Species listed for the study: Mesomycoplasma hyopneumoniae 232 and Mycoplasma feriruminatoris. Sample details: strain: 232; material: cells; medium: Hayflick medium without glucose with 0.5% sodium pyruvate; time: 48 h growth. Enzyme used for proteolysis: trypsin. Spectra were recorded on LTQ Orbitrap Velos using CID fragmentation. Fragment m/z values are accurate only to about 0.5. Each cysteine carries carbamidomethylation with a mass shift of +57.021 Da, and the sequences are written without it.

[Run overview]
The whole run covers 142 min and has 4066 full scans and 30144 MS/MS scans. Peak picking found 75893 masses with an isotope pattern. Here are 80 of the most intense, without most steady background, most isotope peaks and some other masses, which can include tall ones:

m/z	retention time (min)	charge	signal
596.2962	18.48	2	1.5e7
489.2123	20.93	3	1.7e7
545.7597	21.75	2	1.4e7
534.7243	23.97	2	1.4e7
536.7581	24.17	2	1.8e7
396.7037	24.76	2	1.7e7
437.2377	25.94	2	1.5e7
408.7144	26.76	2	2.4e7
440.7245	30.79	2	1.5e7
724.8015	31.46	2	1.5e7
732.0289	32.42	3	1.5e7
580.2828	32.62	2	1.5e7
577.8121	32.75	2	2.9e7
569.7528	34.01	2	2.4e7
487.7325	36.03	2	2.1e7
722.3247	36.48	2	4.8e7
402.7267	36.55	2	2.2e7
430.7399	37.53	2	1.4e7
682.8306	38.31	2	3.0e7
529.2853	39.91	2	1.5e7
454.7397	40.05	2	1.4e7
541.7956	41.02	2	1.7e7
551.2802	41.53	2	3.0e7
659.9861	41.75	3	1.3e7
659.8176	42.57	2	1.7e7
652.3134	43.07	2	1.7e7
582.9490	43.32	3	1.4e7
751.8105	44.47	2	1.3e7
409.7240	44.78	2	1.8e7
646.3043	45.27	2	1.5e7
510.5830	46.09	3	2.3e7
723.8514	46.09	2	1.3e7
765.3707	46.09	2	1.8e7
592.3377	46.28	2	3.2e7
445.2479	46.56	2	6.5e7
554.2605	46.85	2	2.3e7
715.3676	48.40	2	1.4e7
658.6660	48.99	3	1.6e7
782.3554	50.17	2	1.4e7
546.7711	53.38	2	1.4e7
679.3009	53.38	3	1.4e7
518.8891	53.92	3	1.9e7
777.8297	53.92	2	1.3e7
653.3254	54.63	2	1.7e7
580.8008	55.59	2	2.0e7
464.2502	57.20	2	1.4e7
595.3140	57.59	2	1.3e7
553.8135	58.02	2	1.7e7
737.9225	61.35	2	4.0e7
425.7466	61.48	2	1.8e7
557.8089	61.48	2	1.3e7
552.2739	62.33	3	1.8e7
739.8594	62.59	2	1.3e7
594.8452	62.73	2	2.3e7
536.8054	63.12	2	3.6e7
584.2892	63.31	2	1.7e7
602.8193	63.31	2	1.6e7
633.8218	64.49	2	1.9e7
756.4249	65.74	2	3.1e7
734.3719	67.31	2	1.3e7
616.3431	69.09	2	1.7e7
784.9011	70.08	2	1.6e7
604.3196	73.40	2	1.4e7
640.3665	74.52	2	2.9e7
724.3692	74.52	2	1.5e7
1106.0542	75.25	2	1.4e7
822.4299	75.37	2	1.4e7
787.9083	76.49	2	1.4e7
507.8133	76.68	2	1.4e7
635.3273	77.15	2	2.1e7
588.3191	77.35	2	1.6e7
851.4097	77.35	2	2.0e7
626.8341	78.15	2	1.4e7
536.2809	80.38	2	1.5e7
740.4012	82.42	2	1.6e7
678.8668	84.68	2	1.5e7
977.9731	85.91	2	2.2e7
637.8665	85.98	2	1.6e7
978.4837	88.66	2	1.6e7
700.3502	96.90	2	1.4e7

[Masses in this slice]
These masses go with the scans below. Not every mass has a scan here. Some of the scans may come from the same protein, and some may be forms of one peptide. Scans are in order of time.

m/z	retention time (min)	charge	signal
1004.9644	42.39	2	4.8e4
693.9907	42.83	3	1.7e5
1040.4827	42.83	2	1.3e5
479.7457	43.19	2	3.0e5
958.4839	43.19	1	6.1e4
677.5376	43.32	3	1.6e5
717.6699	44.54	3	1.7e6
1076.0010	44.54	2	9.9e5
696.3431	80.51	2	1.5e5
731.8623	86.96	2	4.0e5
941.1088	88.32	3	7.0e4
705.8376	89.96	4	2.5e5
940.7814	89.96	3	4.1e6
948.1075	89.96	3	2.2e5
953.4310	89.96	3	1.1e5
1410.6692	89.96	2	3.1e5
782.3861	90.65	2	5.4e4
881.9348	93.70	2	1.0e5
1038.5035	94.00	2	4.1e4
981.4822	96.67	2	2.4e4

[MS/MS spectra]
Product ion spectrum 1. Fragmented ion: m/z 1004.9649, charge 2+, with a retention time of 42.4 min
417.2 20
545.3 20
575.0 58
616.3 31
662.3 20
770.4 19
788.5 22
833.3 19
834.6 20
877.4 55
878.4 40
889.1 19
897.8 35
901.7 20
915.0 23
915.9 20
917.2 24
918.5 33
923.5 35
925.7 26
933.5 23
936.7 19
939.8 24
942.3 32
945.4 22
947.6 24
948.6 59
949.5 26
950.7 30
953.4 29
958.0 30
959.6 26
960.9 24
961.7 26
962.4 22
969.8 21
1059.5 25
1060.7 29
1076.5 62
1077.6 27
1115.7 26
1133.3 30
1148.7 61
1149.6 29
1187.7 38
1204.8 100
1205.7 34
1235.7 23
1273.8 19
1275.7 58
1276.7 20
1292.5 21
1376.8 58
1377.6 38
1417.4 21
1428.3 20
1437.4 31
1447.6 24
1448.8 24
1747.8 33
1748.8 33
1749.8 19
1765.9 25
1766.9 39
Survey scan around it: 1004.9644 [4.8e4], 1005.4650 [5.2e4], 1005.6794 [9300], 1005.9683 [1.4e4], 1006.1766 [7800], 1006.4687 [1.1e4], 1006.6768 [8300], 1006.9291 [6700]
Best hit: QSFAQATAQQANTSESDPK (very high, 99%)
From: Chaperone protein DnaK (dnaK, Q49539, Mesomycoplasma hyopneumoniae)
Interpreted peaks:
417.2	b4-NH3
545.3	b5-NH3
616.3	b6-NH3
662.3	y6
788.5	b8-NH3 or y15++
877.4	y8
897.8	y17++
933.5	b9
948.6	y9
949.5	y9 iso1
1059.5	y10-NH3
1076.5	y10
1077.6	y10 iso1
1115.7	b11-NH3
1204.8	y11
1205.7	y11 iso1
1275.7	y12
1276.7	y12 iso1
1376.8	y13
1377.6	y13 iso1
1447.6	y14
1448.8	y14 iso1
1747.8	b17-H2O
1748.8	b17-H2O iso1
1765.9	b17

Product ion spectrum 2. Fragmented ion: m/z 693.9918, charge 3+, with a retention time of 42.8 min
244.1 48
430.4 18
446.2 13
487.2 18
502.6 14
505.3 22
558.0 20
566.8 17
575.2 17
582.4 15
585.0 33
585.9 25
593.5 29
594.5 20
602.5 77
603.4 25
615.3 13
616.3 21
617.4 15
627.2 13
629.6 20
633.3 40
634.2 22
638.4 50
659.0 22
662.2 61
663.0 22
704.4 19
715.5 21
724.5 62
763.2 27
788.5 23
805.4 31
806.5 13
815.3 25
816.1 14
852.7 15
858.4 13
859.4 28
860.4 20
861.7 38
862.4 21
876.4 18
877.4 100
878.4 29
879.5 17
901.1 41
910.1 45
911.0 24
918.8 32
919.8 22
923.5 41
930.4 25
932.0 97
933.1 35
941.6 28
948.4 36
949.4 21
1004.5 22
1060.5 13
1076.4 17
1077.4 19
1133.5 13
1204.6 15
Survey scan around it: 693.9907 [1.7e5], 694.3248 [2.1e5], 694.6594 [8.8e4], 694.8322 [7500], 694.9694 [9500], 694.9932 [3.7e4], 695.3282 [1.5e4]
Compared with scan 1, this peptide measures about 71.04 Da heavier. Shared peaks include scan 1's y6, y8, y9, y10 and y11. Shifted by that mass: scan 1's b9 to 1004.5 (b10 here).
Best hit: AQSFAQATAQQANTSESDPK (very high, 99%)
From: Chaperone protein DnaK (dnaK, Q49539, Mesomycoplasma hyopneumoniae)
Interpreted peaks:
244.1	y2
446.2	y4
487.2	b5-H2O
505.3	b5
558.0	b11-H2O++
566.8	b11++
575.2	y5
593.5	b12-H2O++
602.5	b12++
615.3	b6-H2O
616.3	b6-NH3
633.3	b6
634.2	b6 iso1
638.4	y12++
662.2	y6
663.0	y6 iso1
704.4	b7
715.5	y14-H2O++
724.5	y14++
788.5	y15++
805.4	b8
806.5	b8 iso1
858.4	b9-H2O
859.4	b9-NH3 or y8-H2O
861.7	b17++
876.4	b9
877.4	y8
878.4	y8 iso1
910.1	b18-H2O++
918.8	b18++
930.4	y9-H2O
948.4	y9
949.4	y9 iso1
1004.5	b10
1076.4	y10
1204.6	y11

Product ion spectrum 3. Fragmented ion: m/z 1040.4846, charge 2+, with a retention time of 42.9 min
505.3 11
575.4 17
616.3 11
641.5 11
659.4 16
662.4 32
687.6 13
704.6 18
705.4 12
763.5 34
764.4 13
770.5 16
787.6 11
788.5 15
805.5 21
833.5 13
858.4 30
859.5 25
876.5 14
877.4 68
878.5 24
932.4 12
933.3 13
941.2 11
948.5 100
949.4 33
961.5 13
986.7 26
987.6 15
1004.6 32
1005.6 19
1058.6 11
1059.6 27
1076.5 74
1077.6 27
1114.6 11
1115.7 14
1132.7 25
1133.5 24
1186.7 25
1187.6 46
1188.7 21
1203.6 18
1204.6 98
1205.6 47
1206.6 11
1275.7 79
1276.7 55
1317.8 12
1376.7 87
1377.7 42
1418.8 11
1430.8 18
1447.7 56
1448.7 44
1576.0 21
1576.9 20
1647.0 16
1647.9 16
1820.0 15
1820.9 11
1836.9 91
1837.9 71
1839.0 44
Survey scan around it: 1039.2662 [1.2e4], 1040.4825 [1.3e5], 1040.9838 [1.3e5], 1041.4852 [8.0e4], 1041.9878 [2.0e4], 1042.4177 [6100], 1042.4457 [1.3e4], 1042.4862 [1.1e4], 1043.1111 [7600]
Same neutral mass as scan 2, at another charge and at about the same time. Shared peaks include that scan's b9, b10, y5, y6, y8, y9, y10 and y11.
Best hit: AQSFAQATAQQANTSESDPK (very high, 99%)
From: Chaperone protein DnaK (dnaK, Q49539, Mesomycoplasma hyopneumoniae)
Interpreted peaks:
505.3	b5
575.4	y5
616.3	b6-NH3
662.4	y6
763.5	y7
764.4	y7 iso1
787.6	b8-H2O
788.5	b8-NH3 or y15++
805.5	b8
858.4	b9-H2O
876.5	b9
877.4	y8
878.5	y8 iso1
941.2	y18++
948.5	y9
949.4	y9 iso1
1004.6	b10
1005.6	b10 iso1
1058.6	y10-H2O
1059.6	y10-NH3
1076.5	y10
1077.6	y10 iso1
1114.6	b11-H2O
1115.7	b11-NH3
1132.7	b11
1186.7	b12-NH3 or y11-H2O
1187.6	y11-NH3
1188.7	y11-NH3 iso1
1203.6	b12
1204.6	y11
1205.6	y11 iso1
1275.7	y12
1276.7	y12 iso1
1317.8	b13
1376.7	y13
1377.7	y13 iso1
1418.8	b14
1430.8	y14-NH3
1447.7	y14
1448.7	y14 iso1
1836.9	b18
1837.9	b18 iso1

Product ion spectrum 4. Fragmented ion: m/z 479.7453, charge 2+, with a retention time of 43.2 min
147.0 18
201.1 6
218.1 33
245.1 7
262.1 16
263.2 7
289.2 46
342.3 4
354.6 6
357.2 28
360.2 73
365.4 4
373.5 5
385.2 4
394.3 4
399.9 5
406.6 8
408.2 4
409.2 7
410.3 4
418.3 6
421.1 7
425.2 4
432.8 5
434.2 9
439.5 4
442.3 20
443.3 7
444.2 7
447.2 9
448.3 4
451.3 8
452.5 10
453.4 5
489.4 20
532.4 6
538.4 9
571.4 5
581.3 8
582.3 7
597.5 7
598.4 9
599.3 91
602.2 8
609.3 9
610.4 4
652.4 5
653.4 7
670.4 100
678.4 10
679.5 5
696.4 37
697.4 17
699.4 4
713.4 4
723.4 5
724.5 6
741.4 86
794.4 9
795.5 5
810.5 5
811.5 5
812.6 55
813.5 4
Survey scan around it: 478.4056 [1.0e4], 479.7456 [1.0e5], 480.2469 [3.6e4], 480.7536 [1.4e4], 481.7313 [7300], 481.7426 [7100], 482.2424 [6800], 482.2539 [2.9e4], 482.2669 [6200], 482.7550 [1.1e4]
Best hit: LDQIEAAAQ (very high, 99%)
From: Chaperone protein DnaK (dnaK, Q49539, Mesomycoplasma hyopneumoniae)
Interpreted peaks:
147.0	y1
218.1	y2
289.2	y3
357.2	b3
360.2	y4
442.3	a4
489.4	y5
581.3	b5-H2O
599.3	b5
602.2	y6
653.4	b6-NH3
670.4	b6
723.4	b7-H2O
741.4	b7
794.4	b8-H2O
812.6	b8
813.5	b8 iso1

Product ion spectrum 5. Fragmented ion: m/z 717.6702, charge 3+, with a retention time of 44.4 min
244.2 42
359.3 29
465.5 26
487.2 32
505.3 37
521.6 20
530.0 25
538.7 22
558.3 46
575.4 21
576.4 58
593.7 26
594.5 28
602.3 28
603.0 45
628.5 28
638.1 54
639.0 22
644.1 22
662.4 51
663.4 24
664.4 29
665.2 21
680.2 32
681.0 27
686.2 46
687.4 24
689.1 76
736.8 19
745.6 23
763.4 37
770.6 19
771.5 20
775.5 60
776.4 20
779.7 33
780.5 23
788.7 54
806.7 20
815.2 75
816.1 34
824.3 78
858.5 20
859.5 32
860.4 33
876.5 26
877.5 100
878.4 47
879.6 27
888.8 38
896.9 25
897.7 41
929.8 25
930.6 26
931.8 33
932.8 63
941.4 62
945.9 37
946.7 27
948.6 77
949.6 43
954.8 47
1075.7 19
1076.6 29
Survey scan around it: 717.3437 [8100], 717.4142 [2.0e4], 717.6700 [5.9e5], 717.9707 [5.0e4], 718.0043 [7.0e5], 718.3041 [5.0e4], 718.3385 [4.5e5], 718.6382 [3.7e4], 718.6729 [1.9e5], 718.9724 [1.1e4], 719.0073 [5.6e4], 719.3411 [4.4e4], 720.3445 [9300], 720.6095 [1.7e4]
Relative to scan 3, this peptide measures about 71.03 Da heavier. Recurring here: scan 3's y5, y6, y7, y8, y9, y10 and y18++. Shifted by that mass: scan 3's b5 to 576.4 (b6 here), b8 to 876.5 (b9 here), b10 to 1075.7 (b11 here).
Best hit: AAQSFAQATAQQANTSESDPK (very high, 99%)
From: Chaperone protein DnaK (dnaK, Q49539, Mesomycoplasma hyopneumoniae)
Interpreted peaks:
244.2	y2
359.3	y3
465.5	b10-H2O++
505.3	b5
538.7	b11++ or y10++
575.4	y5
576.4	b6
602.3	b12++
603.0	y11++
638.1	b13++
662.4	y6
663.4	y6 iso1
689.1	y13++
745.6	b15++
763.4	y7
775.5	b8
776.4	b8 iso1
788.7	y15++
824.3	y16++
858.5	b9-H2O
859.5	b9-NH3 or y8-H2O
876.5	b9
877.5	y8
878.4	y8 iso1
897.7	y17++
941.4	y18++
948.6	y9
949.6	y9 iso1
954.8	b19++
1075.7	b11
1076.6	y10

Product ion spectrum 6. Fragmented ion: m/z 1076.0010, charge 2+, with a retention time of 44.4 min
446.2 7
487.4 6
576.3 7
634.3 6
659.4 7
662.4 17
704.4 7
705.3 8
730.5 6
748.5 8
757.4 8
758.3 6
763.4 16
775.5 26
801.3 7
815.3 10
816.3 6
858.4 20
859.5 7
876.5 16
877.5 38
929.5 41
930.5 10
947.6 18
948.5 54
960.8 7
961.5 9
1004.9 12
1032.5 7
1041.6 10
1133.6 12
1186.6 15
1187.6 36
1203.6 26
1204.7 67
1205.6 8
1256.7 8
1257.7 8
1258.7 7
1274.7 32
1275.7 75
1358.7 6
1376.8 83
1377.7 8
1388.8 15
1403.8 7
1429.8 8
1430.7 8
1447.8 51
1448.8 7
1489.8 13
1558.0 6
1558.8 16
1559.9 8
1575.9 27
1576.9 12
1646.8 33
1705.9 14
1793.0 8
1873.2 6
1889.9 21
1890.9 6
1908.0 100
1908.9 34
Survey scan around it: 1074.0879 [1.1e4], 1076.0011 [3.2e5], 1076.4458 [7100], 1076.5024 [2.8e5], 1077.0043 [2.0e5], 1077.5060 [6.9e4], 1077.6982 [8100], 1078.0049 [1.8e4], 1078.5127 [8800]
The same neutral mass as scan 5, in a different charge state and at about the same time. Shared peaks include that scan's b6, b8, b9, y6, y7, y8 and y9.
Best hit: AAQSFAQATAQQANTSESDPK (very high, 99%)
From: Chaperone protein DnaK (dnaK, Q49539, Mesomycoplasma hyopneumoniae)
Interpreted peaks:
446.2	y4
487.4	b5-H2O
576.3	b6
662.4	y6
704.4	b7
757.4	b8-H2O
763.4	y7
775.5	b8
858.4	b9-H2O
876.5	b9
877.5	y8
929.5	b10-H2O
947.6	b10
948.5	y9
1004.9	y19++
1186.6	b12-NH3 or y11-H2O
1187.6	y11-NH3
1203.6	b12
1204.7	y11
1205.6	y11 iso1
1256.7	b13-H2O
1274.7	b13
1275.7	y12
1358.7	y13-H2O
1376.8	y13
1377.7	y13 iso1
1388.8	b14
1429.8	y14-H2O
1430.7	y14-NH3
1447.8	y14
1448.8	y14 iso1
1489.8	b15
1558.0	y15-H2O
1558.8	b16-H2O or y15-NH3
1575.9	y15
1576.9	b16
1646.8	y16
1705.9	b17
1793.0	b18
1889.9	b19-H2O
1908.0	b19
1908.9	b19 iso1

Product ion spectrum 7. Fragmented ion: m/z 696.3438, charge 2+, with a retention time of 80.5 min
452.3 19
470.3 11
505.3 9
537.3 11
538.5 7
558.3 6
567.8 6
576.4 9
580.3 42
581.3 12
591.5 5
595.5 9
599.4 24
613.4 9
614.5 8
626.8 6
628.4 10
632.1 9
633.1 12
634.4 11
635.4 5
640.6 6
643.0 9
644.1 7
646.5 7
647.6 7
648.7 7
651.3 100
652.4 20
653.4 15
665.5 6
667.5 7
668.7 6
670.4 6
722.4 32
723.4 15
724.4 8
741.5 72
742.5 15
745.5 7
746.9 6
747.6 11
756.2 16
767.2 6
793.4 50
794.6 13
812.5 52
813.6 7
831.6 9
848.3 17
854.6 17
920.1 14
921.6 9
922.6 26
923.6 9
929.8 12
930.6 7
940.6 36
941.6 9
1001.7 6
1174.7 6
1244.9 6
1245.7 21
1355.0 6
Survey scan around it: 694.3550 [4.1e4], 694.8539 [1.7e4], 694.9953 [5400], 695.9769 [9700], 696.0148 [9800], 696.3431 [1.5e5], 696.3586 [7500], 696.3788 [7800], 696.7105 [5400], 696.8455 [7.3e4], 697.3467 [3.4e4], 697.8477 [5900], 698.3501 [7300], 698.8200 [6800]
Against scan 4, this peptide measures about 433.20 Da heavier. Recurring here: scan 4's b5, b6, b7 and b8. Shifted by that mass: that scan's y1 to 580.3 (y5 here), y2 to 651.3 (y6 here), y3 to 722.4 (y7 here), y4 to 793.4 (y8 here).
Best hit: LDQIEAAAQSFAQ (very high, 99%)
From: Chaperone protein DnaK (dnaK, Q49539, Mesomycoplasma hyopneumoniae)
Interpreted peaks:
452.3	y4 or b4-H2O
470.3	b4
580.3	y5
599.4	b5
651.3	y6
670.4	b6
722.4	y7
741.5	b7
742.5	b7 iso1
793.4	y8
794.6	y8 iso1
812.5	b8
813.6	b8 iso1
922.6	y9 or b9-H2O
940.6	b9
941.6	b9 iso1
1174.7	b11
1245.7	b12

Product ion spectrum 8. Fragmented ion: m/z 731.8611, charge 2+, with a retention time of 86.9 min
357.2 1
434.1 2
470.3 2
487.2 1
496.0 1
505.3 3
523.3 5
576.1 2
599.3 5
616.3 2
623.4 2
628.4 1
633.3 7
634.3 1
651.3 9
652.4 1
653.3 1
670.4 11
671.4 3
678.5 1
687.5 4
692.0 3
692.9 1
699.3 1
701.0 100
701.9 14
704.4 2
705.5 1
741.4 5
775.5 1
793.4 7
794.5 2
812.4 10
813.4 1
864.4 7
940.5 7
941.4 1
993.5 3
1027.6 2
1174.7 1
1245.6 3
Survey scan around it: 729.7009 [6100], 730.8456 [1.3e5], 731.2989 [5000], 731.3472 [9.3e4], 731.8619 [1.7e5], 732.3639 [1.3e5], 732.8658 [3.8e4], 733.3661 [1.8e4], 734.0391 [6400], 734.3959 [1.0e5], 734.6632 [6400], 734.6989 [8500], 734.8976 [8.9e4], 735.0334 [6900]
Compared with scan 7, this peptide measures about 71.03 Da heavier. Recurring here: that scan's b5, b6, b7, b8, b9 and b12. Moved by the same mass: that scan's y5 to 651.3 (y6 here), y7 to 793.4 (y8 here), y8 to 864.4 (y9 here).
Best hit: LDQIEAAAQSFAQA (very high, 99%)
From: Chaperone protein DnaK (dnaK, Q49539, Mesomycoplasma hyopneumoniae)
Interpreted peaks:
505.3	y5-H2O
523.3	y5
599.3	b5
633.3	y6-H2O
651.3	y6
670.4	b6
671.4	b6 iso1
704.4	y7-H2O
705.5	y7-H2O iso1
741.4	b7
793.4	y8
812.4	b8
813.4	b8 iso1
864.4	y9
940.5	b9
941.4	b9 iso1
993.5	y10
1245.6	b12

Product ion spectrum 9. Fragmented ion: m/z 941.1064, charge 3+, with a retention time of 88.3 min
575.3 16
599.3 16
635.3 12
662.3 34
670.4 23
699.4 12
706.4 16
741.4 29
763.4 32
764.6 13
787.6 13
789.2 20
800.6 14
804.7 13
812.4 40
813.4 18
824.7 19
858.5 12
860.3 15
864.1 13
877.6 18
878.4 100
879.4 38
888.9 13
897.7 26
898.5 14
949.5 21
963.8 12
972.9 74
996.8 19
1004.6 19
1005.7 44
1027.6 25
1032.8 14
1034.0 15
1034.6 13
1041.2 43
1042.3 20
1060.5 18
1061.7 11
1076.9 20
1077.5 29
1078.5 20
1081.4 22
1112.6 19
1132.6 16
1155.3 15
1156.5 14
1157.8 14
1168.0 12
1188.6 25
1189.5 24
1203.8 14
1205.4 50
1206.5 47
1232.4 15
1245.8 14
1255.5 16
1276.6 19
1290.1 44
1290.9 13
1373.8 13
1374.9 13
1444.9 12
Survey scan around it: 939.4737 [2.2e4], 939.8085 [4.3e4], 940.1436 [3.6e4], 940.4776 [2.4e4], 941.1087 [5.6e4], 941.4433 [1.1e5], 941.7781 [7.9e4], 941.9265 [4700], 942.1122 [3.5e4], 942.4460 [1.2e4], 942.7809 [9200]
Compared with scan 5, the neutral mass is about 670.31 Da heavier. Recurring here: that scan's y5, y6, y7 and y16++. Moved by the same mass, divided by the ion's charge: that scan's b13++ to 972.9 (b19++ here), b19++ to 1290.1 (b25++ here).
Best hit: LDQIEAAAQSFAQATAQQAN[Deamidated]TSESDPK (high, 95%)
From: Chaperone protein DnaK (dnaK, Q49539, Mesomycoplasma hyopneumoniae)
Interpreted peaks:
575.3	y5
599.3	b5
662.3	y6
670.4	b6
741.4	b7
763.4	y7
764.6	y7 iso1
789.2	y15++
812.4	b8
813.4	b8 iso1
824.7	y16++
864.1	b17-H2O++
878.4	y8
879.4	y8 iso1
949.5	y9
972.9	b19++
1005.7	y19++
1027.6	b10
1041.2	y20++
1076.9	y21++
1077.5	y10
1078.5	y10 iso1
1188.6	b23++ or y11-NH3
1232.4	b24++
1245.8	b12
1276.6	y12
1290.1	b25++
1444.9	b14

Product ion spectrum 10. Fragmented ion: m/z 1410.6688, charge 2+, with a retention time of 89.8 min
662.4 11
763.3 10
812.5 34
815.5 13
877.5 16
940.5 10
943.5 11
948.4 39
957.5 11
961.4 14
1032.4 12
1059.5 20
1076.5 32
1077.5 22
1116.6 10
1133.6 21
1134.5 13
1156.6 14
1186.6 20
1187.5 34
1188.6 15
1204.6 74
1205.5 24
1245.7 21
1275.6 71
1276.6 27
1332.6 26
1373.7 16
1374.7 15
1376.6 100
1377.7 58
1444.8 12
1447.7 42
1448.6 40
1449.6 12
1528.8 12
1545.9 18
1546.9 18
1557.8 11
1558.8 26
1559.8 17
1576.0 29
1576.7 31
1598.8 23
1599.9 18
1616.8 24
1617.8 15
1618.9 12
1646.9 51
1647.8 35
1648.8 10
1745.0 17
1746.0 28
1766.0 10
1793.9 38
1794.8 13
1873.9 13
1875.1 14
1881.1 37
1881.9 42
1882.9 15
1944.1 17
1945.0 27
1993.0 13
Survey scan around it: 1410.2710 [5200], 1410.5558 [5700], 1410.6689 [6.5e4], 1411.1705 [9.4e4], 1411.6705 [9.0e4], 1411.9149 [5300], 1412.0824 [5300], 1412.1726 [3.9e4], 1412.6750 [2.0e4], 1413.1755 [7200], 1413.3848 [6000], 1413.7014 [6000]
Against scan 9, the neutral mass is about 0.97 Da lighter. Shared peaks include scan 9's b8, b12, b14, y6 and y7.
Best hit: LDQIEAAAQSFAQATAQQANTSESDPK (very high, 99%)
From: Chaperone protein DnaK (dnaK, Q49539, Mesomycoplasma hyopneumoniae)
Interpreted peaks:
662.4	y6
763.3	y7
812.5	b8
877.5	y8
940.5	b9
948.4	y9
1059.5	y10-NH3
1076.5	y10
1077.5	y10 iso1
1156.6	b11-H2O
1186.6	y11-H2O
1204.6	y11
1205.5	y11 iso1
1245.7	b12
1275.6	y12
1276.6	y12 iso1
1373.7	b13
1374.7	b13 iso1
1376.6	y13
1377.7	y13 iso1
1444.8	b14
1447.7	y14
1448.6	y14 iso1
1528.8	b15-NH3
1545.9	b15
1546.9	b15 iso1
1557.8	y15-H2O
1598.8	b16-H2O
1599.9	b16-H2O iso1
1616.8	b16
1617.8	b16 iso1
1646.9	y16
1647.8	y16 iso1
1745.0	b17
1793.9	y17
1794.8	y17 iso1
1881.1	y18
1881.9	y18 iso1
1944.1	b19

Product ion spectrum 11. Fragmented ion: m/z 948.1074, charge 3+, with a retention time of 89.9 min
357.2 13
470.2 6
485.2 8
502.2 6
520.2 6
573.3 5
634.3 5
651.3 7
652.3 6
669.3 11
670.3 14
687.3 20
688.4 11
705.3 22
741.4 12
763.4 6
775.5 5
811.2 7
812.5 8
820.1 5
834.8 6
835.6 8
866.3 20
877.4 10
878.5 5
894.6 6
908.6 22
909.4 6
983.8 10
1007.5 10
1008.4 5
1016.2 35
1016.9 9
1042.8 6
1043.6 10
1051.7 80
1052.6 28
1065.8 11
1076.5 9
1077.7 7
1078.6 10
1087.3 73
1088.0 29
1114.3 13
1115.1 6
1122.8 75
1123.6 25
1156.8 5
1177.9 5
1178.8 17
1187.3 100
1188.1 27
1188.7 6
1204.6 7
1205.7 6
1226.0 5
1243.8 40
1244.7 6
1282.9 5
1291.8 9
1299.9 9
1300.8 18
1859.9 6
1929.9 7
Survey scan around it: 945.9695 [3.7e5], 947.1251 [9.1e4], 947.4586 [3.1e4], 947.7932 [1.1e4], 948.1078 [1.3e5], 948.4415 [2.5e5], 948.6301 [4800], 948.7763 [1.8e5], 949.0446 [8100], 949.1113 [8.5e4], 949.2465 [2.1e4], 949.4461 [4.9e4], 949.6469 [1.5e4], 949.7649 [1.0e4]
Best hit: unknown

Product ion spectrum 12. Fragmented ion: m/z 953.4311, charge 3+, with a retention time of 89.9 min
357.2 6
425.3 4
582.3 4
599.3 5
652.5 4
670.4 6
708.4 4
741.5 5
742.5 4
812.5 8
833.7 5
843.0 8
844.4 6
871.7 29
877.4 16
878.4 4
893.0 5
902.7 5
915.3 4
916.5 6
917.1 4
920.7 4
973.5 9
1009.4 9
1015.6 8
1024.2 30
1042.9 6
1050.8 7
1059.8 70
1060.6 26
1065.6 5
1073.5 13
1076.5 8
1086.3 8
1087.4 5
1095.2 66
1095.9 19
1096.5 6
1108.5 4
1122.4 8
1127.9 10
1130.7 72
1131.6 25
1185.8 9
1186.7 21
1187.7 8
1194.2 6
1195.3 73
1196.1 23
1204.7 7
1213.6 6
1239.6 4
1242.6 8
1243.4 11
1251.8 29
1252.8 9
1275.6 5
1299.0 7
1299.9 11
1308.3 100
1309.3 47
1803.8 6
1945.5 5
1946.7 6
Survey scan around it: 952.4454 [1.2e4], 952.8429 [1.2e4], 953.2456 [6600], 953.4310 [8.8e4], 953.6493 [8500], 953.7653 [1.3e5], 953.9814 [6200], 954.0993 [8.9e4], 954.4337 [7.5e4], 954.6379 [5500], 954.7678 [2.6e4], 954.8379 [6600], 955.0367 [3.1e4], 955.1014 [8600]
Best hit: no reliable match

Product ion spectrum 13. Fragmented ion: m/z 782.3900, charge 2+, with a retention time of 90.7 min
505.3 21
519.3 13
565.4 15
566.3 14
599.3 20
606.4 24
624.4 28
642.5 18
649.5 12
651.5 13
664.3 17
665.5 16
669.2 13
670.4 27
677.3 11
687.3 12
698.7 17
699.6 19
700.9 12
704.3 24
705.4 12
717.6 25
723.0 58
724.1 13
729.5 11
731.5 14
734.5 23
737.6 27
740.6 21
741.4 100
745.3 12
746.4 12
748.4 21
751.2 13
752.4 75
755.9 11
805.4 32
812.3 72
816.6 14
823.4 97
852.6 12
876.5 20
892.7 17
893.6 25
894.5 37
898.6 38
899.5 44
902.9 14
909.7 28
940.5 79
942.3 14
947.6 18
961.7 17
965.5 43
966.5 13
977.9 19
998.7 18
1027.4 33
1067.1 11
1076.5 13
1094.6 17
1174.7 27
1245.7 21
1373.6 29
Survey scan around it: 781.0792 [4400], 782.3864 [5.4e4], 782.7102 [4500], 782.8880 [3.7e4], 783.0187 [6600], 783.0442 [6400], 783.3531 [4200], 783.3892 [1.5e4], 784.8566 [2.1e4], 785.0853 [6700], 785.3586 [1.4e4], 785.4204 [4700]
Relative to scan 8, the neutral mass is about 101.06 Da heavier. Recurring here: that scan's b5, b6, b7, b8, b9 and b12. Shifted by that mass: scan 8's y5 to 624.4 (y6 here), y6 to 752.4 (y7 here), y8 to 894.5 (y9 here), y9 to 965.5 (y10 here), y10 to 1094.6 (y11 here).
Best hit: LDQIEAAAQSFAQAT (very high, 99%)
From: Chaperone protein DnaK (dnaK, Q49539, Mesomycoplasma hyopneumoniae)
Interpreted peaks:
519.3	y5-H2O
599.3	b5
606.4	y6-H2O
624.4	y6
670.4	b6
741.4	b7
752.4	y7
812.3	b8
823.4	y8
876.5	y9-H2O
894.5	y9
940.5	b9
965.5	y10
966.5	y10 iso1
1027.4	b10
1094.6	y11
1174.7	b11
1245.7	b12
1373.6	b13

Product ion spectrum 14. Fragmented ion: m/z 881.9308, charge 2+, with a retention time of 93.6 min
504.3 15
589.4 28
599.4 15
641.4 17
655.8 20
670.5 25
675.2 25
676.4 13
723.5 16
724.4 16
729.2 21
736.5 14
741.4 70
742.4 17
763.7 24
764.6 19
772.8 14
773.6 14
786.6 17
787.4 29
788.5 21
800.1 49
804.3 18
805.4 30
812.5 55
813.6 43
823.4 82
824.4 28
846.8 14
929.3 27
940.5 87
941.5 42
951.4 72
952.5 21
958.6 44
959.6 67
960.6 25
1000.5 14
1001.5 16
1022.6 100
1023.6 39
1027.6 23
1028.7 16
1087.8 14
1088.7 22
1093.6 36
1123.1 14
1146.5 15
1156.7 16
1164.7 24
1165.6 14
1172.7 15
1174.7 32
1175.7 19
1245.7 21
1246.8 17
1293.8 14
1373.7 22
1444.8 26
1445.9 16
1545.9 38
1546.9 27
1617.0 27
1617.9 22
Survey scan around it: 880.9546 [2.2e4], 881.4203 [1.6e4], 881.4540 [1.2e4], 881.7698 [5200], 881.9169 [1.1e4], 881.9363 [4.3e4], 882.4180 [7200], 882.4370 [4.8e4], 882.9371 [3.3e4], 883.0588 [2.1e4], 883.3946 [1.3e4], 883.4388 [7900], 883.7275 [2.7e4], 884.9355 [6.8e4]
Against scan 13, the neutral mass is about 199.08 Da heavier. The peaks in common include scan 13's b6, b7, b8, b9, b10, b11, b12 and b13. Moved by the same mass: that scan's y6 to 823.4 (y8 here), y7 to 951.4 (y9 here), y8 to 1022.6 (y10 here), y9 to 1093.6 (y11 here), y10 to 1164.7 (y12 here).
Best hit: LDQIEAAAQSFAQATAQ (very high, 99%)
From: Chaperone protein DnaK (dnaK, Q49539, Mesomycoplasma hyopneumoniae)
Interpreted peaks:
589.4	y6
599.4	b5
670.5	b6
723.5	b7-H2O
724.4	b7-NH3
736.5	y7
741.4	b7
742.4	b7 iso1
812.5	b8
823.4	y8
824.4	y8 iso1
940.5	b9
941.5	b9 iso1
951.4	y9
952.5	y9 iso1
1022.6	y10
1023.6	y10 iso1
1027.6	b10
1028.7	b10 iso1
1093.6	y11
1156.7	b11-H2O
1164.7	y12
1165.6	y12 iso1
1174.7	b11
1175.7	b11 iso1
1245.7	b12
1246.8	b12 iso1
1293.8	y13
1373.7	b13
1444.8	b14
1445.9	b14 iso1
1545.9	b15
1546.9	b15 iso1
1617.0	b16
1617.9	b16 iso1

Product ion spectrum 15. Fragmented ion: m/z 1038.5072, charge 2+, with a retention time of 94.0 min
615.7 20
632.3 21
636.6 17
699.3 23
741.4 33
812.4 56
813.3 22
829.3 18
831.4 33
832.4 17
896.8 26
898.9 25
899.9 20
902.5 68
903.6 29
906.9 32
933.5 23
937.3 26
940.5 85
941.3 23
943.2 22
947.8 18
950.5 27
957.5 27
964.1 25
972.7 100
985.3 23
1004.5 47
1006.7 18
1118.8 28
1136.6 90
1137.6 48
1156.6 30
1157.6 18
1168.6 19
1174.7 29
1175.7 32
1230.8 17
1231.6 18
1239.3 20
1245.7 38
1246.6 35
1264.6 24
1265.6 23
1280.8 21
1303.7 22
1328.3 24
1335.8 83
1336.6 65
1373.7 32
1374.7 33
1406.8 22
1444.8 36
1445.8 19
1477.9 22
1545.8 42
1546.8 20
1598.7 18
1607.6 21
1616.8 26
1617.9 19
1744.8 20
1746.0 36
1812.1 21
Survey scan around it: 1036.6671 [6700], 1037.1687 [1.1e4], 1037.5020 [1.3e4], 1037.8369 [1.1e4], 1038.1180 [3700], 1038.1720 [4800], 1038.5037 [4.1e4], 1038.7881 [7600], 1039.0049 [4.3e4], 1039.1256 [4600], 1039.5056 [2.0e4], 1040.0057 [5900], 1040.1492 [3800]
Against scan 14, this peptide measures about 313.15 Da heavier. The peaks in common include that scan's b8, b9, b11, b12, b13, b14, b15 and b16. Moved by the same mass: scan 14's y6 to 902.5 (y9 here), y8 to 1136.6 (y11 here), y9 to 1264.6 (y12 here), y10 to 1335.8 (y13 here), y11 to 1406.8 (y14 here).
Best hit: LDQIEAAAQSFAQATAQQAN (very high, 99%)
From: Chaperone protein DnaK (dnaK, Q49539, Mesomycoplasma hyopneumoniae)
Interpreted peaks:
632.3	y6
741.4	b7
812.4	b8
813.3	b8 iso1
831.4	y8
832.4	y8 iso1
902.5	y9
903.6	y9 iso1
940.5	b9
941.3	b9 iso1
1136.6	y11
1137.6	y11 iso1
1156.6	b11-H2O
1174.7	b11
1245.7	b12
1246.6	b12 iso1
1264.6	y12
1265.6	y12 iso1
1335.8	y13
1336.6	y13 iso1
1373.7	b13
1374.7	b13 iso1
1406.8	y14
1444.8	b14
1445.8	b14 iso1
1477.9	y15
1545.8	b15
1546.8	b15 iso1
1598.7	b16-H2O
1616.8	b16
1617.9	b16 iso1
1744.8	b17

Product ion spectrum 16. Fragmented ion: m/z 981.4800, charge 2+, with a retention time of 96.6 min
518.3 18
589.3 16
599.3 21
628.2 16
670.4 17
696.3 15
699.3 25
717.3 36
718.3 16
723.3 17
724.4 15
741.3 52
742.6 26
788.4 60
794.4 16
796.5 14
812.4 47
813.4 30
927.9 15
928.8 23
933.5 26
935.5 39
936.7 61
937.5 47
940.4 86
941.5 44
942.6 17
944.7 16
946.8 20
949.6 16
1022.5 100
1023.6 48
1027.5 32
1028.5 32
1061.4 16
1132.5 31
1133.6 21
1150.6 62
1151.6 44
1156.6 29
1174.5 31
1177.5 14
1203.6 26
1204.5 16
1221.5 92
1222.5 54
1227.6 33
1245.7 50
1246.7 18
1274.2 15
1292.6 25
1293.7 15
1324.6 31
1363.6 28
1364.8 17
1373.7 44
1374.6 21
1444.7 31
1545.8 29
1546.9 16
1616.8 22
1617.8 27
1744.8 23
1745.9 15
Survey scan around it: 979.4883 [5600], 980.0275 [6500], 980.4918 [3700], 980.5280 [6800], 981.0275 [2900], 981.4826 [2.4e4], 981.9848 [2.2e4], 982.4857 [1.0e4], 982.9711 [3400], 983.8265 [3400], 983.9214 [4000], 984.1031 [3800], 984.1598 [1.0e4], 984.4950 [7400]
Against scan 15, the neutral mass is about 114.05 Da lighter. Shared peaks include that scan's b9, b11, b12, b13, b14, b15, b16 and b17. Shifted by that mass: that scan's y6 to 518.3 (y5 here), y8 to 717.3 (y7 here), y9 to 788.4 (y8 here), y11 to 1022.5 (y10 here), y12 to 1150.6 (y11 here).
Best hit: LDQIEAAAQSFAQATAQQA (very high, 99%)
From: Chaperone protein DnaK (dnaK, Q49539, Mesomycoplasma hyopneumoniae)
Interpreted peaks:
518.3	y5
589.3	y6
599.3	b5
670.4	b6
699.3	y7-H2O
717.3	y7
718.3	y7 iso1
723.3	b7-H2O
741.3	b7
788.4	y8
794.4	b8-H2O
812.4	b8
813.4	b8 iso1
935.5	y9
940.4	b9
941.5	b9 iso1
1022.5	y10
1023.6	y10 iso1
1027.5	b10
1150.6	y11
1151.6	y11 iso1
1156.6	b11-H2O
1174.5	b11
1203.6	y12-H2O
1221.5	y12
1222.5	y12 iso1
1227.6	b12-H2O
1245.7	b12
1246.7	b12 iso1
1292.6	y13
1293.7	y13 iso1
1363.6	y14
1364.8	y14 iso1
1373.7	b13
1374.6	b13 iso1
1444.7	b14
1545.8	b15
1546.9	b15 iso1
1616.8	b16
1617.8	b16 iso1
1744.8	b17
1745.9	b17 iso1

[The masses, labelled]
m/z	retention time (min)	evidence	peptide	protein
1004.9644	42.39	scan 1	QSFAQATAQQANTSESDPK	dnaK
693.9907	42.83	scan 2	AQSFAQATAQQANTSESDPK	dnaK
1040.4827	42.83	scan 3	AQSFAQATAQQANTSESDPK	dnaK
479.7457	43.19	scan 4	LDQIEAAAQ	dnaK
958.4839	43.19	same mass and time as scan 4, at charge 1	LDQIEAAAQ	dnaK
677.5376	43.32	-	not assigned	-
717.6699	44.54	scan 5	AAQSFAQATAQQANTSESDPK	dnaK
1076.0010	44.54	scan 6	AAQSFAQATAQQANTSESDPK	dnaK
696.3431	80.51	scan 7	LDQIEAAAQSFAQ	dnaK
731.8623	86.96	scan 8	LDQIEAAAQSFAQA	dnaK
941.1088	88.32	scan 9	LDQIEAAAQSFAQATAQQAN[Deamidated]TSESDPK	dnaK
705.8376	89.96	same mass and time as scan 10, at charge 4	LDQIEAAAQSFAQATAQQANTSESDPK	dnaK
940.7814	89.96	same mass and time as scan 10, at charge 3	LDQIEAAAQSFAQATAQQANTSESDPK	dnaK
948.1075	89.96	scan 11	not assigned	-
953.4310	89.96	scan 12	not assigned	-
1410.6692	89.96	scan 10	LDQIEAAAQSFAQATAQQANTSESDPK	dnaK
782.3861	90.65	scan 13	LDQIEAAAQSFAQAT	dnaK
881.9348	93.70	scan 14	LDQIEAAAQSFAQATAQ	dnaK
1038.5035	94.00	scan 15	LDQIEAAAQSFAQATAQQAN	dnaK
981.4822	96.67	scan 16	LDQIEAAAQSFAQATAQQA	dnaK

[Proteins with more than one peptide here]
- Scans 1, 2, 3, 4, 5, 6, 7, 8, 9, 10, 13, 14, 15 and 16: 11 peptides of Chaperone protein DnaK (dnaK, Q49539, Mesomycoplasma hyopneumoniae). These scans cover residues 560-586 of its 600 residues.